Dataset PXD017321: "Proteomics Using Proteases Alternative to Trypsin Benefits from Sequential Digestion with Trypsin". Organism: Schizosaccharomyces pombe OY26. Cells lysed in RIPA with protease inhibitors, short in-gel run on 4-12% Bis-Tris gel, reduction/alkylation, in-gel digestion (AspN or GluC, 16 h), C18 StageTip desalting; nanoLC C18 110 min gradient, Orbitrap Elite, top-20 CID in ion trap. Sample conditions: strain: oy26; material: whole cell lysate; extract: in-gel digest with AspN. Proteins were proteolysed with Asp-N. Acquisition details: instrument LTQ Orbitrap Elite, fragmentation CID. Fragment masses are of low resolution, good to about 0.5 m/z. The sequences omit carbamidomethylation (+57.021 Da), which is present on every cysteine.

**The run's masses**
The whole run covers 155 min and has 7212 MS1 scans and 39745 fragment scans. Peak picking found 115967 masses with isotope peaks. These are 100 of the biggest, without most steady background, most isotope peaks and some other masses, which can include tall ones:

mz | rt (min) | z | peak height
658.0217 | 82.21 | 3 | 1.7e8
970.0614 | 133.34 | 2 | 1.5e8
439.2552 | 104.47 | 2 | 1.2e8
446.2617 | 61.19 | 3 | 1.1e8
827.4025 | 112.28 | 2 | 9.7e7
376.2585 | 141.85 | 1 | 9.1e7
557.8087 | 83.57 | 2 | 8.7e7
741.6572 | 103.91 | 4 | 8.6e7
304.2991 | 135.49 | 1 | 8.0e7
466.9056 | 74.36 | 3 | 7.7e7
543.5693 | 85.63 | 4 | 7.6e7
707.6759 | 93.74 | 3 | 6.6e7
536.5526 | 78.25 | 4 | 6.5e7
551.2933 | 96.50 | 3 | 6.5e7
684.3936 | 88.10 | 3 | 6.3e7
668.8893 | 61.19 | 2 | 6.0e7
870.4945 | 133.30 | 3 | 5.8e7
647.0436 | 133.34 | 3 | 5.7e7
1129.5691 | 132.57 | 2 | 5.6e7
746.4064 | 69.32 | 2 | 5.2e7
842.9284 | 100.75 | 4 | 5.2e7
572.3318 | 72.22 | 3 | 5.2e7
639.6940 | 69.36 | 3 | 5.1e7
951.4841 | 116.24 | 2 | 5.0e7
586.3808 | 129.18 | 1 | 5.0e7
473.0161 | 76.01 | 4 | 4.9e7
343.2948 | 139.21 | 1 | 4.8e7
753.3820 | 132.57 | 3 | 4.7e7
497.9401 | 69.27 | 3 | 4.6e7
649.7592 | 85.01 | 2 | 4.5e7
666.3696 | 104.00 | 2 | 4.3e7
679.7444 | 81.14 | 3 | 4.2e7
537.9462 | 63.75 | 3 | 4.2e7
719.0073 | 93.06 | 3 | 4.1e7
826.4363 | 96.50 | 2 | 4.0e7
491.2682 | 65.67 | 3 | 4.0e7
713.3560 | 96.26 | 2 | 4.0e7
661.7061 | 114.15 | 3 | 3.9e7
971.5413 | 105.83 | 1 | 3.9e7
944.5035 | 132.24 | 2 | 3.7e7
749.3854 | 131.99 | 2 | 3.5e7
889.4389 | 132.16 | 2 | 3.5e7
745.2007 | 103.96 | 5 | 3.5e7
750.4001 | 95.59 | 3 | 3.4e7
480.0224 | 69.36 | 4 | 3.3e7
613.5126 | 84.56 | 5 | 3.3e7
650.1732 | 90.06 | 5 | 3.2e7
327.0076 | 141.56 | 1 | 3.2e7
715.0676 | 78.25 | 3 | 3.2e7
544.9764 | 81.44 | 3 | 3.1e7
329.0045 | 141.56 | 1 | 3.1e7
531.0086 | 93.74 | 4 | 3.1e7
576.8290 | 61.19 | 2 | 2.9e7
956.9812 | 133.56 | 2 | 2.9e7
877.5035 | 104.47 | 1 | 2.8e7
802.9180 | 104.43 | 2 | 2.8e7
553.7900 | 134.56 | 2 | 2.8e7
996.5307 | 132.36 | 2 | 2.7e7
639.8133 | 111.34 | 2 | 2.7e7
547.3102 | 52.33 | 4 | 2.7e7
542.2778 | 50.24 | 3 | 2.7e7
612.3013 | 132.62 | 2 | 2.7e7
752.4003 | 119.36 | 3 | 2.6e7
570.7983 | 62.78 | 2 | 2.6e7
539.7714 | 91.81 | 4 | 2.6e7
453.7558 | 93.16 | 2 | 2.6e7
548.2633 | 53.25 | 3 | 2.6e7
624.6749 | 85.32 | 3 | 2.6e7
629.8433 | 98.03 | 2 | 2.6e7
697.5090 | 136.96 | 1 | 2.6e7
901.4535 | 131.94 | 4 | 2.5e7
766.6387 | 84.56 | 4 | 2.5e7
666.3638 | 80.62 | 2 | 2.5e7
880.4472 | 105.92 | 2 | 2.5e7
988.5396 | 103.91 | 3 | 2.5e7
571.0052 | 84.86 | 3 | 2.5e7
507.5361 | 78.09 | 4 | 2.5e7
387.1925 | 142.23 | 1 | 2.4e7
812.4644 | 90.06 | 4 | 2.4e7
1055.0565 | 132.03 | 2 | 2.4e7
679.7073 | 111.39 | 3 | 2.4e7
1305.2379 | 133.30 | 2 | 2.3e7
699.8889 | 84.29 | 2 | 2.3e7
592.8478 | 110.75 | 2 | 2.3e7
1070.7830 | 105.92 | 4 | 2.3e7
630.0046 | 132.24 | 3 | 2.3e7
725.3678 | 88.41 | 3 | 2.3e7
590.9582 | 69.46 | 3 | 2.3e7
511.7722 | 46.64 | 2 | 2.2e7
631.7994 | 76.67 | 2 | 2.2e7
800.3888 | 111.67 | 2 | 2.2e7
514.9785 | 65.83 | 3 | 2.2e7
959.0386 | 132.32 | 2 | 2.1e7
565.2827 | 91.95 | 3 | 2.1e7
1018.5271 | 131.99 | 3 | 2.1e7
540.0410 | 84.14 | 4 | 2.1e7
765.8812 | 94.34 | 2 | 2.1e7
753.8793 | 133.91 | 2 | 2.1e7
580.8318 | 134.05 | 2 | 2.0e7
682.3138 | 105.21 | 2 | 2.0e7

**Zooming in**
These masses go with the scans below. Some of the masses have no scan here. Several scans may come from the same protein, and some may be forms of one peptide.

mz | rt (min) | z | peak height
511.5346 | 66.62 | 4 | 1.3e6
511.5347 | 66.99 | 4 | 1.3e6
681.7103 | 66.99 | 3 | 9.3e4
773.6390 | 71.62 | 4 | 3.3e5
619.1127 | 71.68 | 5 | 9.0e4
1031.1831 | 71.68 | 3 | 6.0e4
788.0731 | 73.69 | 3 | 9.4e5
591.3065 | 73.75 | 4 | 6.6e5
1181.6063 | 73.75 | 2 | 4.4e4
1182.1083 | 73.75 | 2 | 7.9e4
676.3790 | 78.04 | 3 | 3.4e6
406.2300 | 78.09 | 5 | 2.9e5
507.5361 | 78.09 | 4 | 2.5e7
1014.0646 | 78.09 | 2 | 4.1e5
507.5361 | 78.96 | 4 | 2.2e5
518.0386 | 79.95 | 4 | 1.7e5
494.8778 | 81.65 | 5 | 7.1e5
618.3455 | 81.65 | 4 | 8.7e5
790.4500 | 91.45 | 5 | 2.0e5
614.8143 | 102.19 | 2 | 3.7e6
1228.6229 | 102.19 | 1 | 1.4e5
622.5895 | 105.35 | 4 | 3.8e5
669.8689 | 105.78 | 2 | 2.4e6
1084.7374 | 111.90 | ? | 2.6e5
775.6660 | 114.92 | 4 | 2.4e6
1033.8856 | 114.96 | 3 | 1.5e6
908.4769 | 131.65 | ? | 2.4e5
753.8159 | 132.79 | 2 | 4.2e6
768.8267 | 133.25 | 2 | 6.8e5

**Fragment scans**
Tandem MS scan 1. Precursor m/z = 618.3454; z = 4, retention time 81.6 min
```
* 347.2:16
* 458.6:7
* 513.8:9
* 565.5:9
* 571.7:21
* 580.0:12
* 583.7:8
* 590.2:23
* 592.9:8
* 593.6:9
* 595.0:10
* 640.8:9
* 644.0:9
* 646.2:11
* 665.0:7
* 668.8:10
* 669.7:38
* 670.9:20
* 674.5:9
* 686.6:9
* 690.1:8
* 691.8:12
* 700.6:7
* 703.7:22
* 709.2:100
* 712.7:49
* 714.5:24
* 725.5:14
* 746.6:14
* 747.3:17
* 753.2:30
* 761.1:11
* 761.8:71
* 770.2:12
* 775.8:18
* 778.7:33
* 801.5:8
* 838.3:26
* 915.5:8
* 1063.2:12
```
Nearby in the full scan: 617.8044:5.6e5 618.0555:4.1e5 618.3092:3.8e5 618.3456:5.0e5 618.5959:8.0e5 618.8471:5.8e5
Putative IDs:
1) DVYRLMHENKIAGRIVLDLSK | 0.99
Source protein: Alcohol dehydrogenase (adh1, P00332)
Fragment ions: 347.2: y3; 458.6: b7²⁺; 580.0: b9²⁺; 592.9: y11²⁺; 644.0: b10²⁺; 674.5: y6; 700.6: b11²⁺; 746.6: b19³⁺; 753.2: y19³⁺; 778.7: y14²⁺; 915.5: b7

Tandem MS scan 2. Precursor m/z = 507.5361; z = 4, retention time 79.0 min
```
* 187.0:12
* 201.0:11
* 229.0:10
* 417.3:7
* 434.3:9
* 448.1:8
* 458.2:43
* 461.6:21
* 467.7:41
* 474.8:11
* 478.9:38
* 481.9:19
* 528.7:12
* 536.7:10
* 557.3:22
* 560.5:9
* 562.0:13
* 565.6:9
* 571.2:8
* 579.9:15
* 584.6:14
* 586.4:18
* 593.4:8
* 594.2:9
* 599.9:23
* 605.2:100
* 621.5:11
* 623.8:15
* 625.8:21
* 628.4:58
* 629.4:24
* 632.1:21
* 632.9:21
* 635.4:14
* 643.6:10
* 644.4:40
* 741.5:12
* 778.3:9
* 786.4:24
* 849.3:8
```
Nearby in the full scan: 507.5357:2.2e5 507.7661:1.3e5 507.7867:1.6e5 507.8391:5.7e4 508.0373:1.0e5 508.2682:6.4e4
Against scan 1, the neutral mass is about 443.24 Da lighter. Recurring here: that scan's b7²⁺ and b9²⁺. Shifted by that mass, divided by the ion's charge: that scan's y19³⁺ to 605.2 (y15³⁺ here).
Putative IDs:
1) DVYRLMHENKIAGRIVL | 0.99
Source protein: Alcohol dehydrogenase (adh1, P00332)
Fragment ions: 187.0: a2; 417.3: y11³⁺; 458.2: b7²⁺; 467.7: b11³⁺; 557.3: y5; 579.9: b9²⁺; 599.9: b15³⁺; 605.2: y15³⁺; 625.8: y11²⁺; 628.4: y6; 629.4: y6 13C; 632.9: b16³⁺; 741.5: y7; 778.3: b6

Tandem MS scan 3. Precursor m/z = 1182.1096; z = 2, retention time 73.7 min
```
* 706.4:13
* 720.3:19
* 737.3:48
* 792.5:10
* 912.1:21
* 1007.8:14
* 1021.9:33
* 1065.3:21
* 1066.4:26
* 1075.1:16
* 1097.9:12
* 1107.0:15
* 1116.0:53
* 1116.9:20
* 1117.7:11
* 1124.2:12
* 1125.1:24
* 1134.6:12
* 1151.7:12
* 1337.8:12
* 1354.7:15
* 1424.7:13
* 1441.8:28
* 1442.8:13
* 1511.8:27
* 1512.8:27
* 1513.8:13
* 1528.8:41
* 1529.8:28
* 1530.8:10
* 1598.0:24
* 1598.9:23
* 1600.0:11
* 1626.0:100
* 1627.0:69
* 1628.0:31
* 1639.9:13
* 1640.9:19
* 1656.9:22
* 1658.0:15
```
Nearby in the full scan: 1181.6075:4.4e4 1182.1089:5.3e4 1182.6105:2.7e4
Putative IDs:
1) DVKSYIKSSGYRQIPVGYSTN isolated at M+1 | 0.99
Source protein: 1,3-beta-glucanosyltransferase gas1 (gas1, Q9P378)
Fragment ions: 706.4: b6; 720.3: y7-NH3; 737.3: y7; 1021.9: b18²⁺; 1065.3: b19²⁺; 1116.0: b20²⁺; 1124.2: y20²⁺; 1134.6: y10; 1354.7: y12; 1424.7: y13-NH3; 1441.8: y13; 1442.8: y13 13C; 1511.8: y14-NH3; 1512.8: b13; 1513.8: b13 13C; 1528.8: y14; 1529.8: y14 13C; 1626.0: b14; 1627.0: b14 13C; 1639.9: y15-NH3; 1656.9: y15; 1658.0: y15 13C

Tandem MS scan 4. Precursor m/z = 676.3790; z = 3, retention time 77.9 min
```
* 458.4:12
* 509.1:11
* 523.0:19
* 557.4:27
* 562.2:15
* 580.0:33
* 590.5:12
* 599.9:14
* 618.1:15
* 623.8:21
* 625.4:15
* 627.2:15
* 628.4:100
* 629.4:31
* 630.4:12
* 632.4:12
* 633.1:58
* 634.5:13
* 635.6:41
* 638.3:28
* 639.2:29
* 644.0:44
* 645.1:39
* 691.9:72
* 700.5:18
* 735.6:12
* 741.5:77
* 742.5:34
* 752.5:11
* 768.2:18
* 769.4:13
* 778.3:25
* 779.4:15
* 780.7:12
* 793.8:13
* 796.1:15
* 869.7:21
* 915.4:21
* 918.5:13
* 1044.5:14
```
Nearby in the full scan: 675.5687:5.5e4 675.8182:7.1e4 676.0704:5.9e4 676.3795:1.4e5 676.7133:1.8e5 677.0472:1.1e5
The same neutral mass as scan 2, at another charge. Shared peaks include scan 2's b6, b7²⁺, b9²⁺, y5, y6, y7 and y11²⁺.
Putative IDs:
1) DVYRLMHENKIAGRIVL | 0.90
Source protein: Alcohol dehydrogenase (adh1, P00332)
Fragment ions: 458.4: b7²⁺; 523.0: b8²⁺; 557.4: y5; 580.0: b9²⁺; 625.4: y11²⁺; 628.4: y6; 629.4: y6 13C; 638.3: y16³⁺; 644.0: b10²⁺; 700.5: b11²⁺; 741.5: y7; 742.5: y7 13C; 778.3: b6; 779.4: b6 13C; 915.4: b7; 1044.5: b8

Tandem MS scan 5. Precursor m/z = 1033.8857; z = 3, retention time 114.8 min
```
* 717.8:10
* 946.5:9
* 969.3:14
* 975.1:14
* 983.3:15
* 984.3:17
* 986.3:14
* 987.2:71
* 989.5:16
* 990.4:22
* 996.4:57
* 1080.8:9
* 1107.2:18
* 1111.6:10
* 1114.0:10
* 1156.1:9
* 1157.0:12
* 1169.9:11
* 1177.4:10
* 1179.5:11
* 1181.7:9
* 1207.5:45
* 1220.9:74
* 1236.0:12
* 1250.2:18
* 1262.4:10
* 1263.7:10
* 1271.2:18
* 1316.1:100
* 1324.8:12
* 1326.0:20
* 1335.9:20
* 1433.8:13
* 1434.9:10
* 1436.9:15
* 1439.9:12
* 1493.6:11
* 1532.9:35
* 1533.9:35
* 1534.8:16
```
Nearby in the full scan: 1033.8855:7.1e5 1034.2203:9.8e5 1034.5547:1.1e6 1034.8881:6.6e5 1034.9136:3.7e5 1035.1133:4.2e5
Putative IDs:
1) DSIEALEYVSRGLVKPYYKVQPFSTLP | 0.90
Source protein: Alcohol dehydrogenase (adh1, P00332)
Fragment ions: 717.8: b13²⁺; 1156.1: b20²⁺; 1263.7: b11; 1324.8: y11-H2O; 1433.8: b13; 1434.9: b13 13C; 1439.9: y12; 1532.9: b14; 1533.9: b14 13C

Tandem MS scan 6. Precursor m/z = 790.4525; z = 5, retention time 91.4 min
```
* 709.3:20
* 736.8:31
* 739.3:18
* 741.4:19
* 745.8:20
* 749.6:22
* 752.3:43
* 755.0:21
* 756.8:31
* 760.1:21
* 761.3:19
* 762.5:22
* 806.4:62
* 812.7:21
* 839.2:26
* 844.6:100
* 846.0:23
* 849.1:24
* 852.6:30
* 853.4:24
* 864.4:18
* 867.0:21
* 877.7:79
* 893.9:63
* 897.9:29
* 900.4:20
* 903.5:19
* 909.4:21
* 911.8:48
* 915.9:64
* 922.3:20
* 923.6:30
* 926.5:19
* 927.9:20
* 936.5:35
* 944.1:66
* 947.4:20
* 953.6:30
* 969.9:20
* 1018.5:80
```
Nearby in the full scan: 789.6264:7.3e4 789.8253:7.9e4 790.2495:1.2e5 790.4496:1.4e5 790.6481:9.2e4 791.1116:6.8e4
Putative IDs: no reliable match

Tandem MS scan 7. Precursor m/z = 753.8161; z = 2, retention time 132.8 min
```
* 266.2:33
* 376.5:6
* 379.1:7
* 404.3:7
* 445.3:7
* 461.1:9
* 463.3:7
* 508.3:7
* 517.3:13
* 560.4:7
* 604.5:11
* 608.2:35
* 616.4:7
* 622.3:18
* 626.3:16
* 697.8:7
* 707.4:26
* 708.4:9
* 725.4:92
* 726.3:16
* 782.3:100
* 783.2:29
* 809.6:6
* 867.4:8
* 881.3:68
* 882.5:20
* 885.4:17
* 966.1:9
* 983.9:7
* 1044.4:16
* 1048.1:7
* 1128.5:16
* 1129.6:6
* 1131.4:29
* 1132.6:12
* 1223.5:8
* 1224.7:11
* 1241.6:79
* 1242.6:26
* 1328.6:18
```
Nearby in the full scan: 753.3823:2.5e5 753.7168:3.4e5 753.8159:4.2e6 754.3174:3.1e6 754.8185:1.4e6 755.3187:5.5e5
Putative IDs:
1) DLFSYVCNEISC | 0.99
Source protein: 1,3-beta-glucanosyltransferase gas1 (gas1, Q9P378)
Fragment ions: 266.2: y2; 379.1: y3; 445.3: b4-H2O; 463.3: b4; 508.3: y4; 608.2: b5-H2O; 622.3: y5; 626.3: b5; 707.4: b6-H2O; 708.4: b6-H2O 13C; 725.4: b6; 726.3: b6 13C; 782.3: y6; 783.2: y6 13C; 867.4: b7-H2O; 881.3: y7; 882.5: y7 13C; 885.4: b7; 1044.4: y8; 1128.5: b9; 1129.6: b9 13C; 1131.4: y9; 1223.5: b10-H2O; 1224.7: b10-NH3; 1241.6: b10; 1242.6: b10 13C; 1328.6: b11

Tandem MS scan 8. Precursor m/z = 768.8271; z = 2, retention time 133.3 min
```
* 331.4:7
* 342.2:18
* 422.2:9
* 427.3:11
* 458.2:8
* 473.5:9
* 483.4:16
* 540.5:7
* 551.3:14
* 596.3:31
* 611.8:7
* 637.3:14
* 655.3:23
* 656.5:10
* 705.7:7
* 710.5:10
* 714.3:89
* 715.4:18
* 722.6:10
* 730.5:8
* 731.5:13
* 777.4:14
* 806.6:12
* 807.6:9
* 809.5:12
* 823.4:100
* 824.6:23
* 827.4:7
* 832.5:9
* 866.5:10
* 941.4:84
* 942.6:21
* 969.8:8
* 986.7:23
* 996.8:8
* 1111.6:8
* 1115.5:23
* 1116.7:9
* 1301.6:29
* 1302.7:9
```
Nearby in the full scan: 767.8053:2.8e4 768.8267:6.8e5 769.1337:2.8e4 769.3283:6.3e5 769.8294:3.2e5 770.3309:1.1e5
Putative IDs:
1) DFYGINIYEWCG | 0.99
Source protein: 1,3-beta-glucanosyltransferase gas1 (gas1, Q9P378)
Fragment ions: 422.2: y3; 483.4: b4; 551.3: y4; 596.3: b5; 710.5: b6; 714.3: y5; 715.4: y5 13C; 823.4: b7; 824.6: b7 13C; 827.4: y6; 941.4: y7; 942.6: y7 13C; 1111.6: y9; 1115.5: b9; 1116.7: b9 13C; 1301.6: b10; 1302.7: b10 13C

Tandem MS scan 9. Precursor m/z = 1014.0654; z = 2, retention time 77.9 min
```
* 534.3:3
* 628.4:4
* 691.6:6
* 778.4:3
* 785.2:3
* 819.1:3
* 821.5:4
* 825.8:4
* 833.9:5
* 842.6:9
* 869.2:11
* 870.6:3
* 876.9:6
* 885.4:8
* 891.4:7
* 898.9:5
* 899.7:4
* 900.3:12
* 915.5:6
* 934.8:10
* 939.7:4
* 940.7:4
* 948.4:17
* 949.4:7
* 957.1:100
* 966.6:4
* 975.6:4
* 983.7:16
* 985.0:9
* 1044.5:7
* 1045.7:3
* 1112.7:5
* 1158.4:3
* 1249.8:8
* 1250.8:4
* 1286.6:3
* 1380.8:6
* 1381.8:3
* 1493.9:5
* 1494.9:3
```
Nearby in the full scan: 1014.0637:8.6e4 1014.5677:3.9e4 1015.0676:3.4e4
The same neutral mass as scan 4, at another charge and at about the same time. The peaks in common include scan 4's b6, b7, b8 and y6.
Putative IDs:
1) DVYRLMHENKIAGRIVL | 0.99
Source protein: Alcohol dehydrogenase (adh1, P00332)
Fragment ions: 534.3: b4; 628.4: y6; 778.4: b6; 842.6: b14²⁺; 915.5: b7; 948.4: b16²⁺; 966.6: y9-NH3; 983.7: y9; 1044.5: b8; 1045.7: b8 13C; 1112.7: y10; 1158.4: b9; 1249.8: y11; 1250.8: y11 13C; 1286.6: b10; 1380.8: y12; 1493.9: y13; 1494.9: y13 13C

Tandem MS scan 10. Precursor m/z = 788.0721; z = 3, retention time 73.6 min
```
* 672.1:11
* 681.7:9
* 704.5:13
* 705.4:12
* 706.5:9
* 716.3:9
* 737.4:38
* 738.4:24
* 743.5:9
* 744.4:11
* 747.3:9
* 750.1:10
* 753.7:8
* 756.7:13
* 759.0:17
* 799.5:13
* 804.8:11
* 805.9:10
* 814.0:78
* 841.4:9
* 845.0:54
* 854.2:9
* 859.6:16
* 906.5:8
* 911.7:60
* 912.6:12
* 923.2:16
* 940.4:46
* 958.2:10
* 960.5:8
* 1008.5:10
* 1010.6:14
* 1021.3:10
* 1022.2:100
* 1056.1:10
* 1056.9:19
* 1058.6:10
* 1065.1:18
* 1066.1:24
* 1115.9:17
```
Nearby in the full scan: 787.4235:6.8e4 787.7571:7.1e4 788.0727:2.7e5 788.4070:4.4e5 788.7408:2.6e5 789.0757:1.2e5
Putative IDs:
1) DVKSYIKSSGYRQIPVGYSTN | 0.99
Source protein: 1,3-beta-glucanosyltransferase gas1 (gas1, Q9P378)
Fragment ions: 737.4: y7; 738.4: y7 13C; 911.7: b16²⁺; 940.4: b17²⁺; 960.5: y9-H2O; 1008.5: b9; 1010.6: y18²⁺; 1065.1: b19²⁺

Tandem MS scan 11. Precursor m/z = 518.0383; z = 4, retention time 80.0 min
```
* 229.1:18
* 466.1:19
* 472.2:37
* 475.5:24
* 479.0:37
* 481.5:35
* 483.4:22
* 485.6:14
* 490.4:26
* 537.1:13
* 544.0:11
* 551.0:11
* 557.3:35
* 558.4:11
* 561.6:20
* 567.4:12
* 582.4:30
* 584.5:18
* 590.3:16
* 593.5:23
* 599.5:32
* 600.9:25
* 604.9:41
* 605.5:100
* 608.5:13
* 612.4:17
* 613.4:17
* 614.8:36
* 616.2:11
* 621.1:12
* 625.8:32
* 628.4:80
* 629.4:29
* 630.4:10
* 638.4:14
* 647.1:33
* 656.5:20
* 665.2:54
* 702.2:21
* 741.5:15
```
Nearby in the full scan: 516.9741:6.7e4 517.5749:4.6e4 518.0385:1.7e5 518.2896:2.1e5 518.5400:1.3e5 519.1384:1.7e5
Compared with scan 2, the neutral mass is about 42.01 Da heavier. The peaks in common include that scan's y5, y6, y7 and y11²⁺. Shifted by that mass, divided by the ion's charge: scan 2's b9²⁺ to 600.9, b11³⁺ to 481.5, b16³⁺ to 647.1.
Putative IDs:
1) [Acetyl]-DVYRLMHENKIAGRIVL | 0.65
Source protein: Alcohol dehydrogenase (adh1, P00332), if the peptide is right
Fragment ions: 229.1: a2; 481.5: b11³⁺; 544.0: b8²⁺; 551.0: y14³⁺; 557.3: y5; 558.4: y5 13C; 600.9: b9²⁺; 625.8: y11²⁺; 628.4: y6; 629.4: y6 13C; 647.1: b16³⁺; 665.2: b10²⁺; 741.5: y7

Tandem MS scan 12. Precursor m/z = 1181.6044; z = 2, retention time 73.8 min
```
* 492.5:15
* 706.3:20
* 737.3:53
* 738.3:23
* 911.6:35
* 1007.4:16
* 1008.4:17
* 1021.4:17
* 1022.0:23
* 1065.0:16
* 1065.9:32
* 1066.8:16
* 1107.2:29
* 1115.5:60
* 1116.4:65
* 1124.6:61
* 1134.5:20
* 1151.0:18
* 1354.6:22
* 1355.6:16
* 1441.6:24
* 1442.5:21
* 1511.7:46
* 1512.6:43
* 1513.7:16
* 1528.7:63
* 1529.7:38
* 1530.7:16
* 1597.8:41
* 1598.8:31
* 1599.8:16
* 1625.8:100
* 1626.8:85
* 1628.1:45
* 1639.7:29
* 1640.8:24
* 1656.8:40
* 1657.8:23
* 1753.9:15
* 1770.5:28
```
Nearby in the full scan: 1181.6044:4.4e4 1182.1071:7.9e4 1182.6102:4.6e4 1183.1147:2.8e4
Same neutral mass as scan 10, at another charge and at about the same time. The peaks in common include that scan's b9, b16²⁺, b19²⁺ and y7.
Putative IDs:
1) DVKSYIKSSGYRQIPVGYSTN | 0.99
Source protein: 1,3-beta-glucanosyltransferase gas1 (gas1, Q9P378)
Fragment ions: 706.3: b6; 737.3: y7; 738.3: y7 13C; 911.6: b16²⁺; 1008.4: b9; 1022.0: b18²⁺; 1065.0: b19²⁺; 1115.5: b20²⁺; 1134.5: y10; 1354.6: y12; 1355.6: y12 13C; 1441.6: y13; 1442.5: y13 13C; 1511.7: y14-NH3; 1528.7: y14; 1529.7: y14 13C; 1625.8: b14; 1626.8: b14 13C; 1639.7: y15-NH3; 1640.8: y15-NH3 13C; 1656.8: y15; 1657.8: y15 13C

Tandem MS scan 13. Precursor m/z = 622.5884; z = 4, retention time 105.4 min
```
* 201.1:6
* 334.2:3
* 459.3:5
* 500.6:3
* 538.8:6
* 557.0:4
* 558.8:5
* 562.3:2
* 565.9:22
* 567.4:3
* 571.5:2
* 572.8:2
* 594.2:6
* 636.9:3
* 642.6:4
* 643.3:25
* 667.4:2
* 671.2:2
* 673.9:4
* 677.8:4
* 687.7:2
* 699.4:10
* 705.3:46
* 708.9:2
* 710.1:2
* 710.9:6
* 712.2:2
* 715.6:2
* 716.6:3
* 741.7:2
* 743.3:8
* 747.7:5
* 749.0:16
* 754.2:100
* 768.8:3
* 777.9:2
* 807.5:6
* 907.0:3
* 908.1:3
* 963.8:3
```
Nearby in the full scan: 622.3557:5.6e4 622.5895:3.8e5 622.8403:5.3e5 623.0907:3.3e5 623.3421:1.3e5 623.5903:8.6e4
Putative IDs:
1) DIFWLTVKMLKICGSHVGNRI | 0.99
Source protein: Alcohol dehydrogenase (adh1, P00332)
Fragment ions: 201.1: a2; 459.3: y4; 557.0: y10²⁺; 562.3: b4; 743.3: y13²⁺; 754.2: y19³⁺; 907.0: y16²⁺; 963.8: y17²⁺

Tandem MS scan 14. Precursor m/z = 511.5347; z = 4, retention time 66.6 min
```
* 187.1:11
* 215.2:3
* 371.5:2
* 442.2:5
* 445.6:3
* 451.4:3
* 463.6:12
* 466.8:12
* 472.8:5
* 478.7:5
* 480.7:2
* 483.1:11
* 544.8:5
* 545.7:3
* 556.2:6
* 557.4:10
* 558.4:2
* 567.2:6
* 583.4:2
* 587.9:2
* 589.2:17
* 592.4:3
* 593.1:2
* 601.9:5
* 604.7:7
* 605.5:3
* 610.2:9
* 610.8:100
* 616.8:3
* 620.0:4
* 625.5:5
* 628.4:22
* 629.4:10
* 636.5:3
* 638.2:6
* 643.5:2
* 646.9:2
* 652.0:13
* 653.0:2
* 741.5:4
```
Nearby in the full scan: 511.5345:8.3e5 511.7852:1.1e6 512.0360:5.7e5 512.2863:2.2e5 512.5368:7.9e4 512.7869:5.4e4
Relative to scan 2, this peptide measures about 15.99 Da heavier. Recurring here: that scan's y5, y6, y7 and y11²⁺. Shifted by that mass, divided by the ion's charge: scan 2's y15³⁺ to 610.8.
Putative IDs:
1) DVYRLM[Oxidation]HENKIAGRIVL | 0.99
Source protein: Alcohol dehydrogenase (adh1, P00332)
Fragment ions: 187.1: a2; 215.2: b2; 557.4: y5; 558.4: y5 13C; 610.8: y15³⁺; 625.5: y11²⁺; 628.4: y6; 652.0: b10²⁺; 741.5: y7

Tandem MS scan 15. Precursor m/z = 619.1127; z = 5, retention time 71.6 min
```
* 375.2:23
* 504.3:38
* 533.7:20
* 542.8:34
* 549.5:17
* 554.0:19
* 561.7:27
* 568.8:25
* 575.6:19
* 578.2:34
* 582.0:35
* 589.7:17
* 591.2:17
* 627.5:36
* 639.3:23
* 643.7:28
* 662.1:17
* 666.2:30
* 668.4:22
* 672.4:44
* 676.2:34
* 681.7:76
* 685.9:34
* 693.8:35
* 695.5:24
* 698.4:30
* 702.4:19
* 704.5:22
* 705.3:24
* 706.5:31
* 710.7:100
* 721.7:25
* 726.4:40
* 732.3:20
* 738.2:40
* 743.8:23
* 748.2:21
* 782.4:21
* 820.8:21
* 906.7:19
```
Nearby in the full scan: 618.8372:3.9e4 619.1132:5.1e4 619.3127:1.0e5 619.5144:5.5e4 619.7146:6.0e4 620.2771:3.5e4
Putative IDs:
1) DVKSYIKSSGYRQIPVGYSTNDEEVTR | 0.90
Source protein: 1,3-beta-glucanosyltransferase gas1 (gas1, Q9P378)
Fragment ions: 375.2: y3; 504.3: y4; 542.8: b14³⁺; 681.7: b18³⁺; 695.5: y18³⁺; 706.5: b6; 710.7: b19³⁺; 748.2: y6 or b13-H2O²⁺; 820.8: b22³⁺; 906.7: b24³⁺

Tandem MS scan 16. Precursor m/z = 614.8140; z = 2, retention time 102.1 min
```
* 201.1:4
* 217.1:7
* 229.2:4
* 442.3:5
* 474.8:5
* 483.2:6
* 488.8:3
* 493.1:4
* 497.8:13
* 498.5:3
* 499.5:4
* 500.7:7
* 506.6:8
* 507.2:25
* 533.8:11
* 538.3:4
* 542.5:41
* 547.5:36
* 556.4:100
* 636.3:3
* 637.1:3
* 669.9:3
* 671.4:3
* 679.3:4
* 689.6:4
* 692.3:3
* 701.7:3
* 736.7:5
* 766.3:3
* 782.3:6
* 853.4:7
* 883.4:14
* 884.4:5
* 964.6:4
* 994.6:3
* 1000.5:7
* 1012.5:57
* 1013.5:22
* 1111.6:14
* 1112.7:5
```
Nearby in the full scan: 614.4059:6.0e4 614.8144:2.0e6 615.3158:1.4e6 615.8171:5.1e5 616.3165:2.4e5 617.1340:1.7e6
Putative IDs:
1) DLFSRYTEVV | 0.99
Source protein: 1,3-beta-glucanosyltransferase gas1 (gas1, Q9P378)
Fragment ions: 201.1: a2; 217.1: y2; 229.2: b2; 442.3: b7²⁺; 497.8: b8-H2O²⁺; 500.7: y8²⁺; 507.2: b8²⁺; 547.5: b9-H2O²⁺; 556.4: b9²⁺; 766.3: y6; 782.3: b6; 853.4: y7; 883.4: b7; 884.4: b7 13C; 994.6: b8-H2O; 1000.5: y8; 1012.5: b8; 1013.5: b8 13C; 1111.6: b9; 1112.7: b9 13C

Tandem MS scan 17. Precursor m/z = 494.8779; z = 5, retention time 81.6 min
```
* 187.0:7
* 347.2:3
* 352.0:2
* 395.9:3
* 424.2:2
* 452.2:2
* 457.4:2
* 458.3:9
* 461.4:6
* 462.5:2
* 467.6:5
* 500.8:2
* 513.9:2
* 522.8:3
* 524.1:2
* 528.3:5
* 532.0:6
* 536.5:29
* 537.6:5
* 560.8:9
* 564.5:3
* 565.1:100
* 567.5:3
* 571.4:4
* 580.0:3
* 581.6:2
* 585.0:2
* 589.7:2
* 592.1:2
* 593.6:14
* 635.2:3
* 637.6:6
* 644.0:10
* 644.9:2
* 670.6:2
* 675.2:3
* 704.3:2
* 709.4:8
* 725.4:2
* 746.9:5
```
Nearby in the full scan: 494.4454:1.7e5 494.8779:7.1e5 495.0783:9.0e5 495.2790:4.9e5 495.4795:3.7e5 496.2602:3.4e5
Same neutral mass as scan 1, in a different charge state and at about the same time. Recurring here: scan 1's b7²⁺, b10²⁺ and y3.
Putative IDs:
1) DVYRLMHENKIAGRIVLDLSK | 0.90
Source protein: Alcohol dehydrogenase (adh1, P00332)
Fragment ions: 187.0: a2; 347.2: y3; 458.3: b7²⁺; 522.8: b8²⁺; 536.5: y10²⁺; 565.1: y15³⁺; 644.0: b10²⁺

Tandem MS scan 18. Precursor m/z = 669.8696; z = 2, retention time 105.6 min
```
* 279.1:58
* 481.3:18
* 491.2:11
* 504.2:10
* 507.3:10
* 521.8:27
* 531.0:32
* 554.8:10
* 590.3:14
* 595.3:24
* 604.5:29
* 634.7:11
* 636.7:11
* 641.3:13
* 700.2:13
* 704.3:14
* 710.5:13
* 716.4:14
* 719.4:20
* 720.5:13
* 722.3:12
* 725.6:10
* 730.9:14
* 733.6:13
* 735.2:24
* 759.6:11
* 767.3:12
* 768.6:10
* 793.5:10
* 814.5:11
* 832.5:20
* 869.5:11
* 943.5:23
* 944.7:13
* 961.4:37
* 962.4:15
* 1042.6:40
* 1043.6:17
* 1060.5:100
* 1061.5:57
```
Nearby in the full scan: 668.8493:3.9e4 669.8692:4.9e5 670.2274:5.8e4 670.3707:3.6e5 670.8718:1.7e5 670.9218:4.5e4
Putative IDs:
1) ELVKSFGAEVFL | 0.99
Source protein: Alcohol dehydrogenase (adh1, P00332)
Fragment ions: 279.1: y2; 481.3: b9²⁺; 507.3: y4; 531.0: b10²⁺; 704.3: b6; 814.5: b8-H2O; 832.5: b8; 869.5: y8; 943.5: b9-H2O; 961.4: b9; 962.4: b9 13C; 1042.6: b10-H2O; 1043.6: b10-H2O 13C; 1060.5: b10; 1061.5: b10 13C

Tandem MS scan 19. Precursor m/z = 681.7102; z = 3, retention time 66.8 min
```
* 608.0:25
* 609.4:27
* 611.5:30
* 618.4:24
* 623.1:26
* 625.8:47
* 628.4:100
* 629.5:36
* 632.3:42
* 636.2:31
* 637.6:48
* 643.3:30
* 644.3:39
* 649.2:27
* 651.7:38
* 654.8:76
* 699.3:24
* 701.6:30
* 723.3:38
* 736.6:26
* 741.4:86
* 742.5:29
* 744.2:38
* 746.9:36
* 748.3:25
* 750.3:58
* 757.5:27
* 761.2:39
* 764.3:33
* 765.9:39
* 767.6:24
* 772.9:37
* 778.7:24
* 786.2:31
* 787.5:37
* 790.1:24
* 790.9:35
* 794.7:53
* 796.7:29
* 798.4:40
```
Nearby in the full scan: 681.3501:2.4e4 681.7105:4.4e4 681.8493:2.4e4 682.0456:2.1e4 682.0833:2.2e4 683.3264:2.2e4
Putative IDs:
1) DVYRLM[Oxidation]HENKIAGRIVL | 0.90
Source protein: Alcohol dehydrogenase (adh1, P00332)
Fragment ions: 628.4: y6; 629.5: y6 13C; 741.4: y7; 742.5: y7 13C

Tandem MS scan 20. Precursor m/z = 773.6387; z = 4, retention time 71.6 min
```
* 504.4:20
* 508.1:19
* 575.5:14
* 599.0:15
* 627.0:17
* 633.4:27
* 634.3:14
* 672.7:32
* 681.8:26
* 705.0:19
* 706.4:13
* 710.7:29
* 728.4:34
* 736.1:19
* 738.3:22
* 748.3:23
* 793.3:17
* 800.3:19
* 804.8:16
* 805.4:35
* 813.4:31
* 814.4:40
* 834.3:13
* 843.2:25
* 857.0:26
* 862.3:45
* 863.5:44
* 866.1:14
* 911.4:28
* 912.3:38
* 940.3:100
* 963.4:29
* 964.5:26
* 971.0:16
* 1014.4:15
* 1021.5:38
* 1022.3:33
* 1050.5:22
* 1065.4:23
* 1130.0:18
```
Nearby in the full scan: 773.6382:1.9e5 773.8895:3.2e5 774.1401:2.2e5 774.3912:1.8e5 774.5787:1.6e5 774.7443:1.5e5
Putative IDs:
1) DVKSYIKSSGYRQIPVGYSTNDEEVTR | 0.90
Source protein: 1,3-beta-glucanosyltransferase gas1 (gas1, Q9P378)
Fragment ions: 633.4: y5; 634.3: y5 13C; 706.4: b6; 710.7: b19³⁺; 748.3: y6; 813.4: b14²⁺; 862.3: y7; 911.4: b16²⁺ or y24-H2O³⁺; 940.3: b17²⁺; 963.4: y8; 1021.5: b18²⁺; 1050.5: y9; 1065.4: b10 or b19²⁺; 1130.0: y20²⁺

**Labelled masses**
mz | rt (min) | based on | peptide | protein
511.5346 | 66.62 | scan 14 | DVYRLM[Oxidation]HENKIAGRIVL | adh1
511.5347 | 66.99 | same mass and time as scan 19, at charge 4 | DVYRLM[Oxidation]HENKIAGRIVL | adh1
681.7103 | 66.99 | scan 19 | DVYRLM[Oxidation]HENKIAGRIVL | adh1
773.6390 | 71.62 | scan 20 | DVKSYIKSSGYRQIPVGYSTNDEEVTR | gas1
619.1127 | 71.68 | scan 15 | DVKSYIKSSGYRQIPVGYSTNDEEVTR | gas1
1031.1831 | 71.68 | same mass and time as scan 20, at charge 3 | DVKSYIKSSGYRQIPVGYSTNDEEVTR | gas1
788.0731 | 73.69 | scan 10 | DVKSYIKSSGYRQIPVGYSTN | gas1
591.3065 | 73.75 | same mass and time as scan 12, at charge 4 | DVKSYIKSSGYRQIPVGYSTN | gas1
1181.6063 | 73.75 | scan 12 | DVKSYIKSSGYRQIPVGYSTN | gas1
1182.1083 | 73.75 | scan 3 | DVKSYIKSSGYRQIPVGYSTN isolated at M+1 | gas1
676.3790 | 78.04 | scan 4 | DVYRLMHENKIAGRIVL | adh1
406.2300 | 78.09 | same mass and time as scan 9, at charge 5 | DVYRLMHENKIAGRIVL | adh1
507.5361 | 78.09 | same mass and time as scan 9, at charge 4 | DVYRLMHENKIAGRIVL | adh1
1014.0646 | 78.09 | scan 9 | DVYRLMHENKIAGRIVL | adh1
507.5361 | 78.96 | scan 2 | DVYRLMHENKIAGRIVL | adh1
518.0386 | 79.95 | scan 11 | [Acetyl]-DVYRLMHENKIAGRIVL (uncertain) | adh1, if the peptide is right
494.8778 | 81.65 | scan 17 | DVYRLMHENKIAGRIVLDLSK | adh1
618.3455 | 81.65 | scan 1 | DVYRLMHENKIAGRIVLDLSK | adh1
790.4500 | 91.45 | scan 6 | not assigned | -
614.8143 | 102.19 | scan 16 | DLFSRYTEVV | gas1
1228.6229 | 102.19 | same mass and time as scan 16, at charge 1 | DLFSRYTEVV | gas1
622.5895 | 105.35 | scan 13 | DIFWLTVKMLKICGSHVGNRI | adh1
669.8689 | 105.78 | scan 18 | ELVKSFGAEVFL | adh1
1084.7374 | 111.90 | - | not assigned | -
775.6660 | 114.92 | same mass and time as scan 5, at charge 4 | DSIEALEYVSRGLVKPYYKVQPFSTLP | adh1
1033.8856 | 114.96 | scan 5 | DSIEALEYVSRGLVKPYYKVQPFSTLP | adh1
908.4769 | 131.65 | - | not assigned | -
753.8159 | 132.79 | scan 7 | DLFSYVCNEISC | gas1
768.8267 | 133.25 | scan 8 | DFYGINIYEWCG | gas1

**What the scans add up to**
- Scans 1, 2, 4, 5, 9, 13, 14, 17, 18 and 19: 5 peptides of Alcohol dehydrogenase (adh1, P00332). These scans cover residues 211-222 and 282-350 of its 350 residues. Scan 11 may belong here too.
- Scans 3, 7, 8, 10, 12, 15, 16 and 20: 5 peptides of 1,3-beta-glucanosyltransferase gas1 (gas1, Q9P378). These scans cover residues 131-140, 177-203, 220-231 and 389-400 of its 542 residues.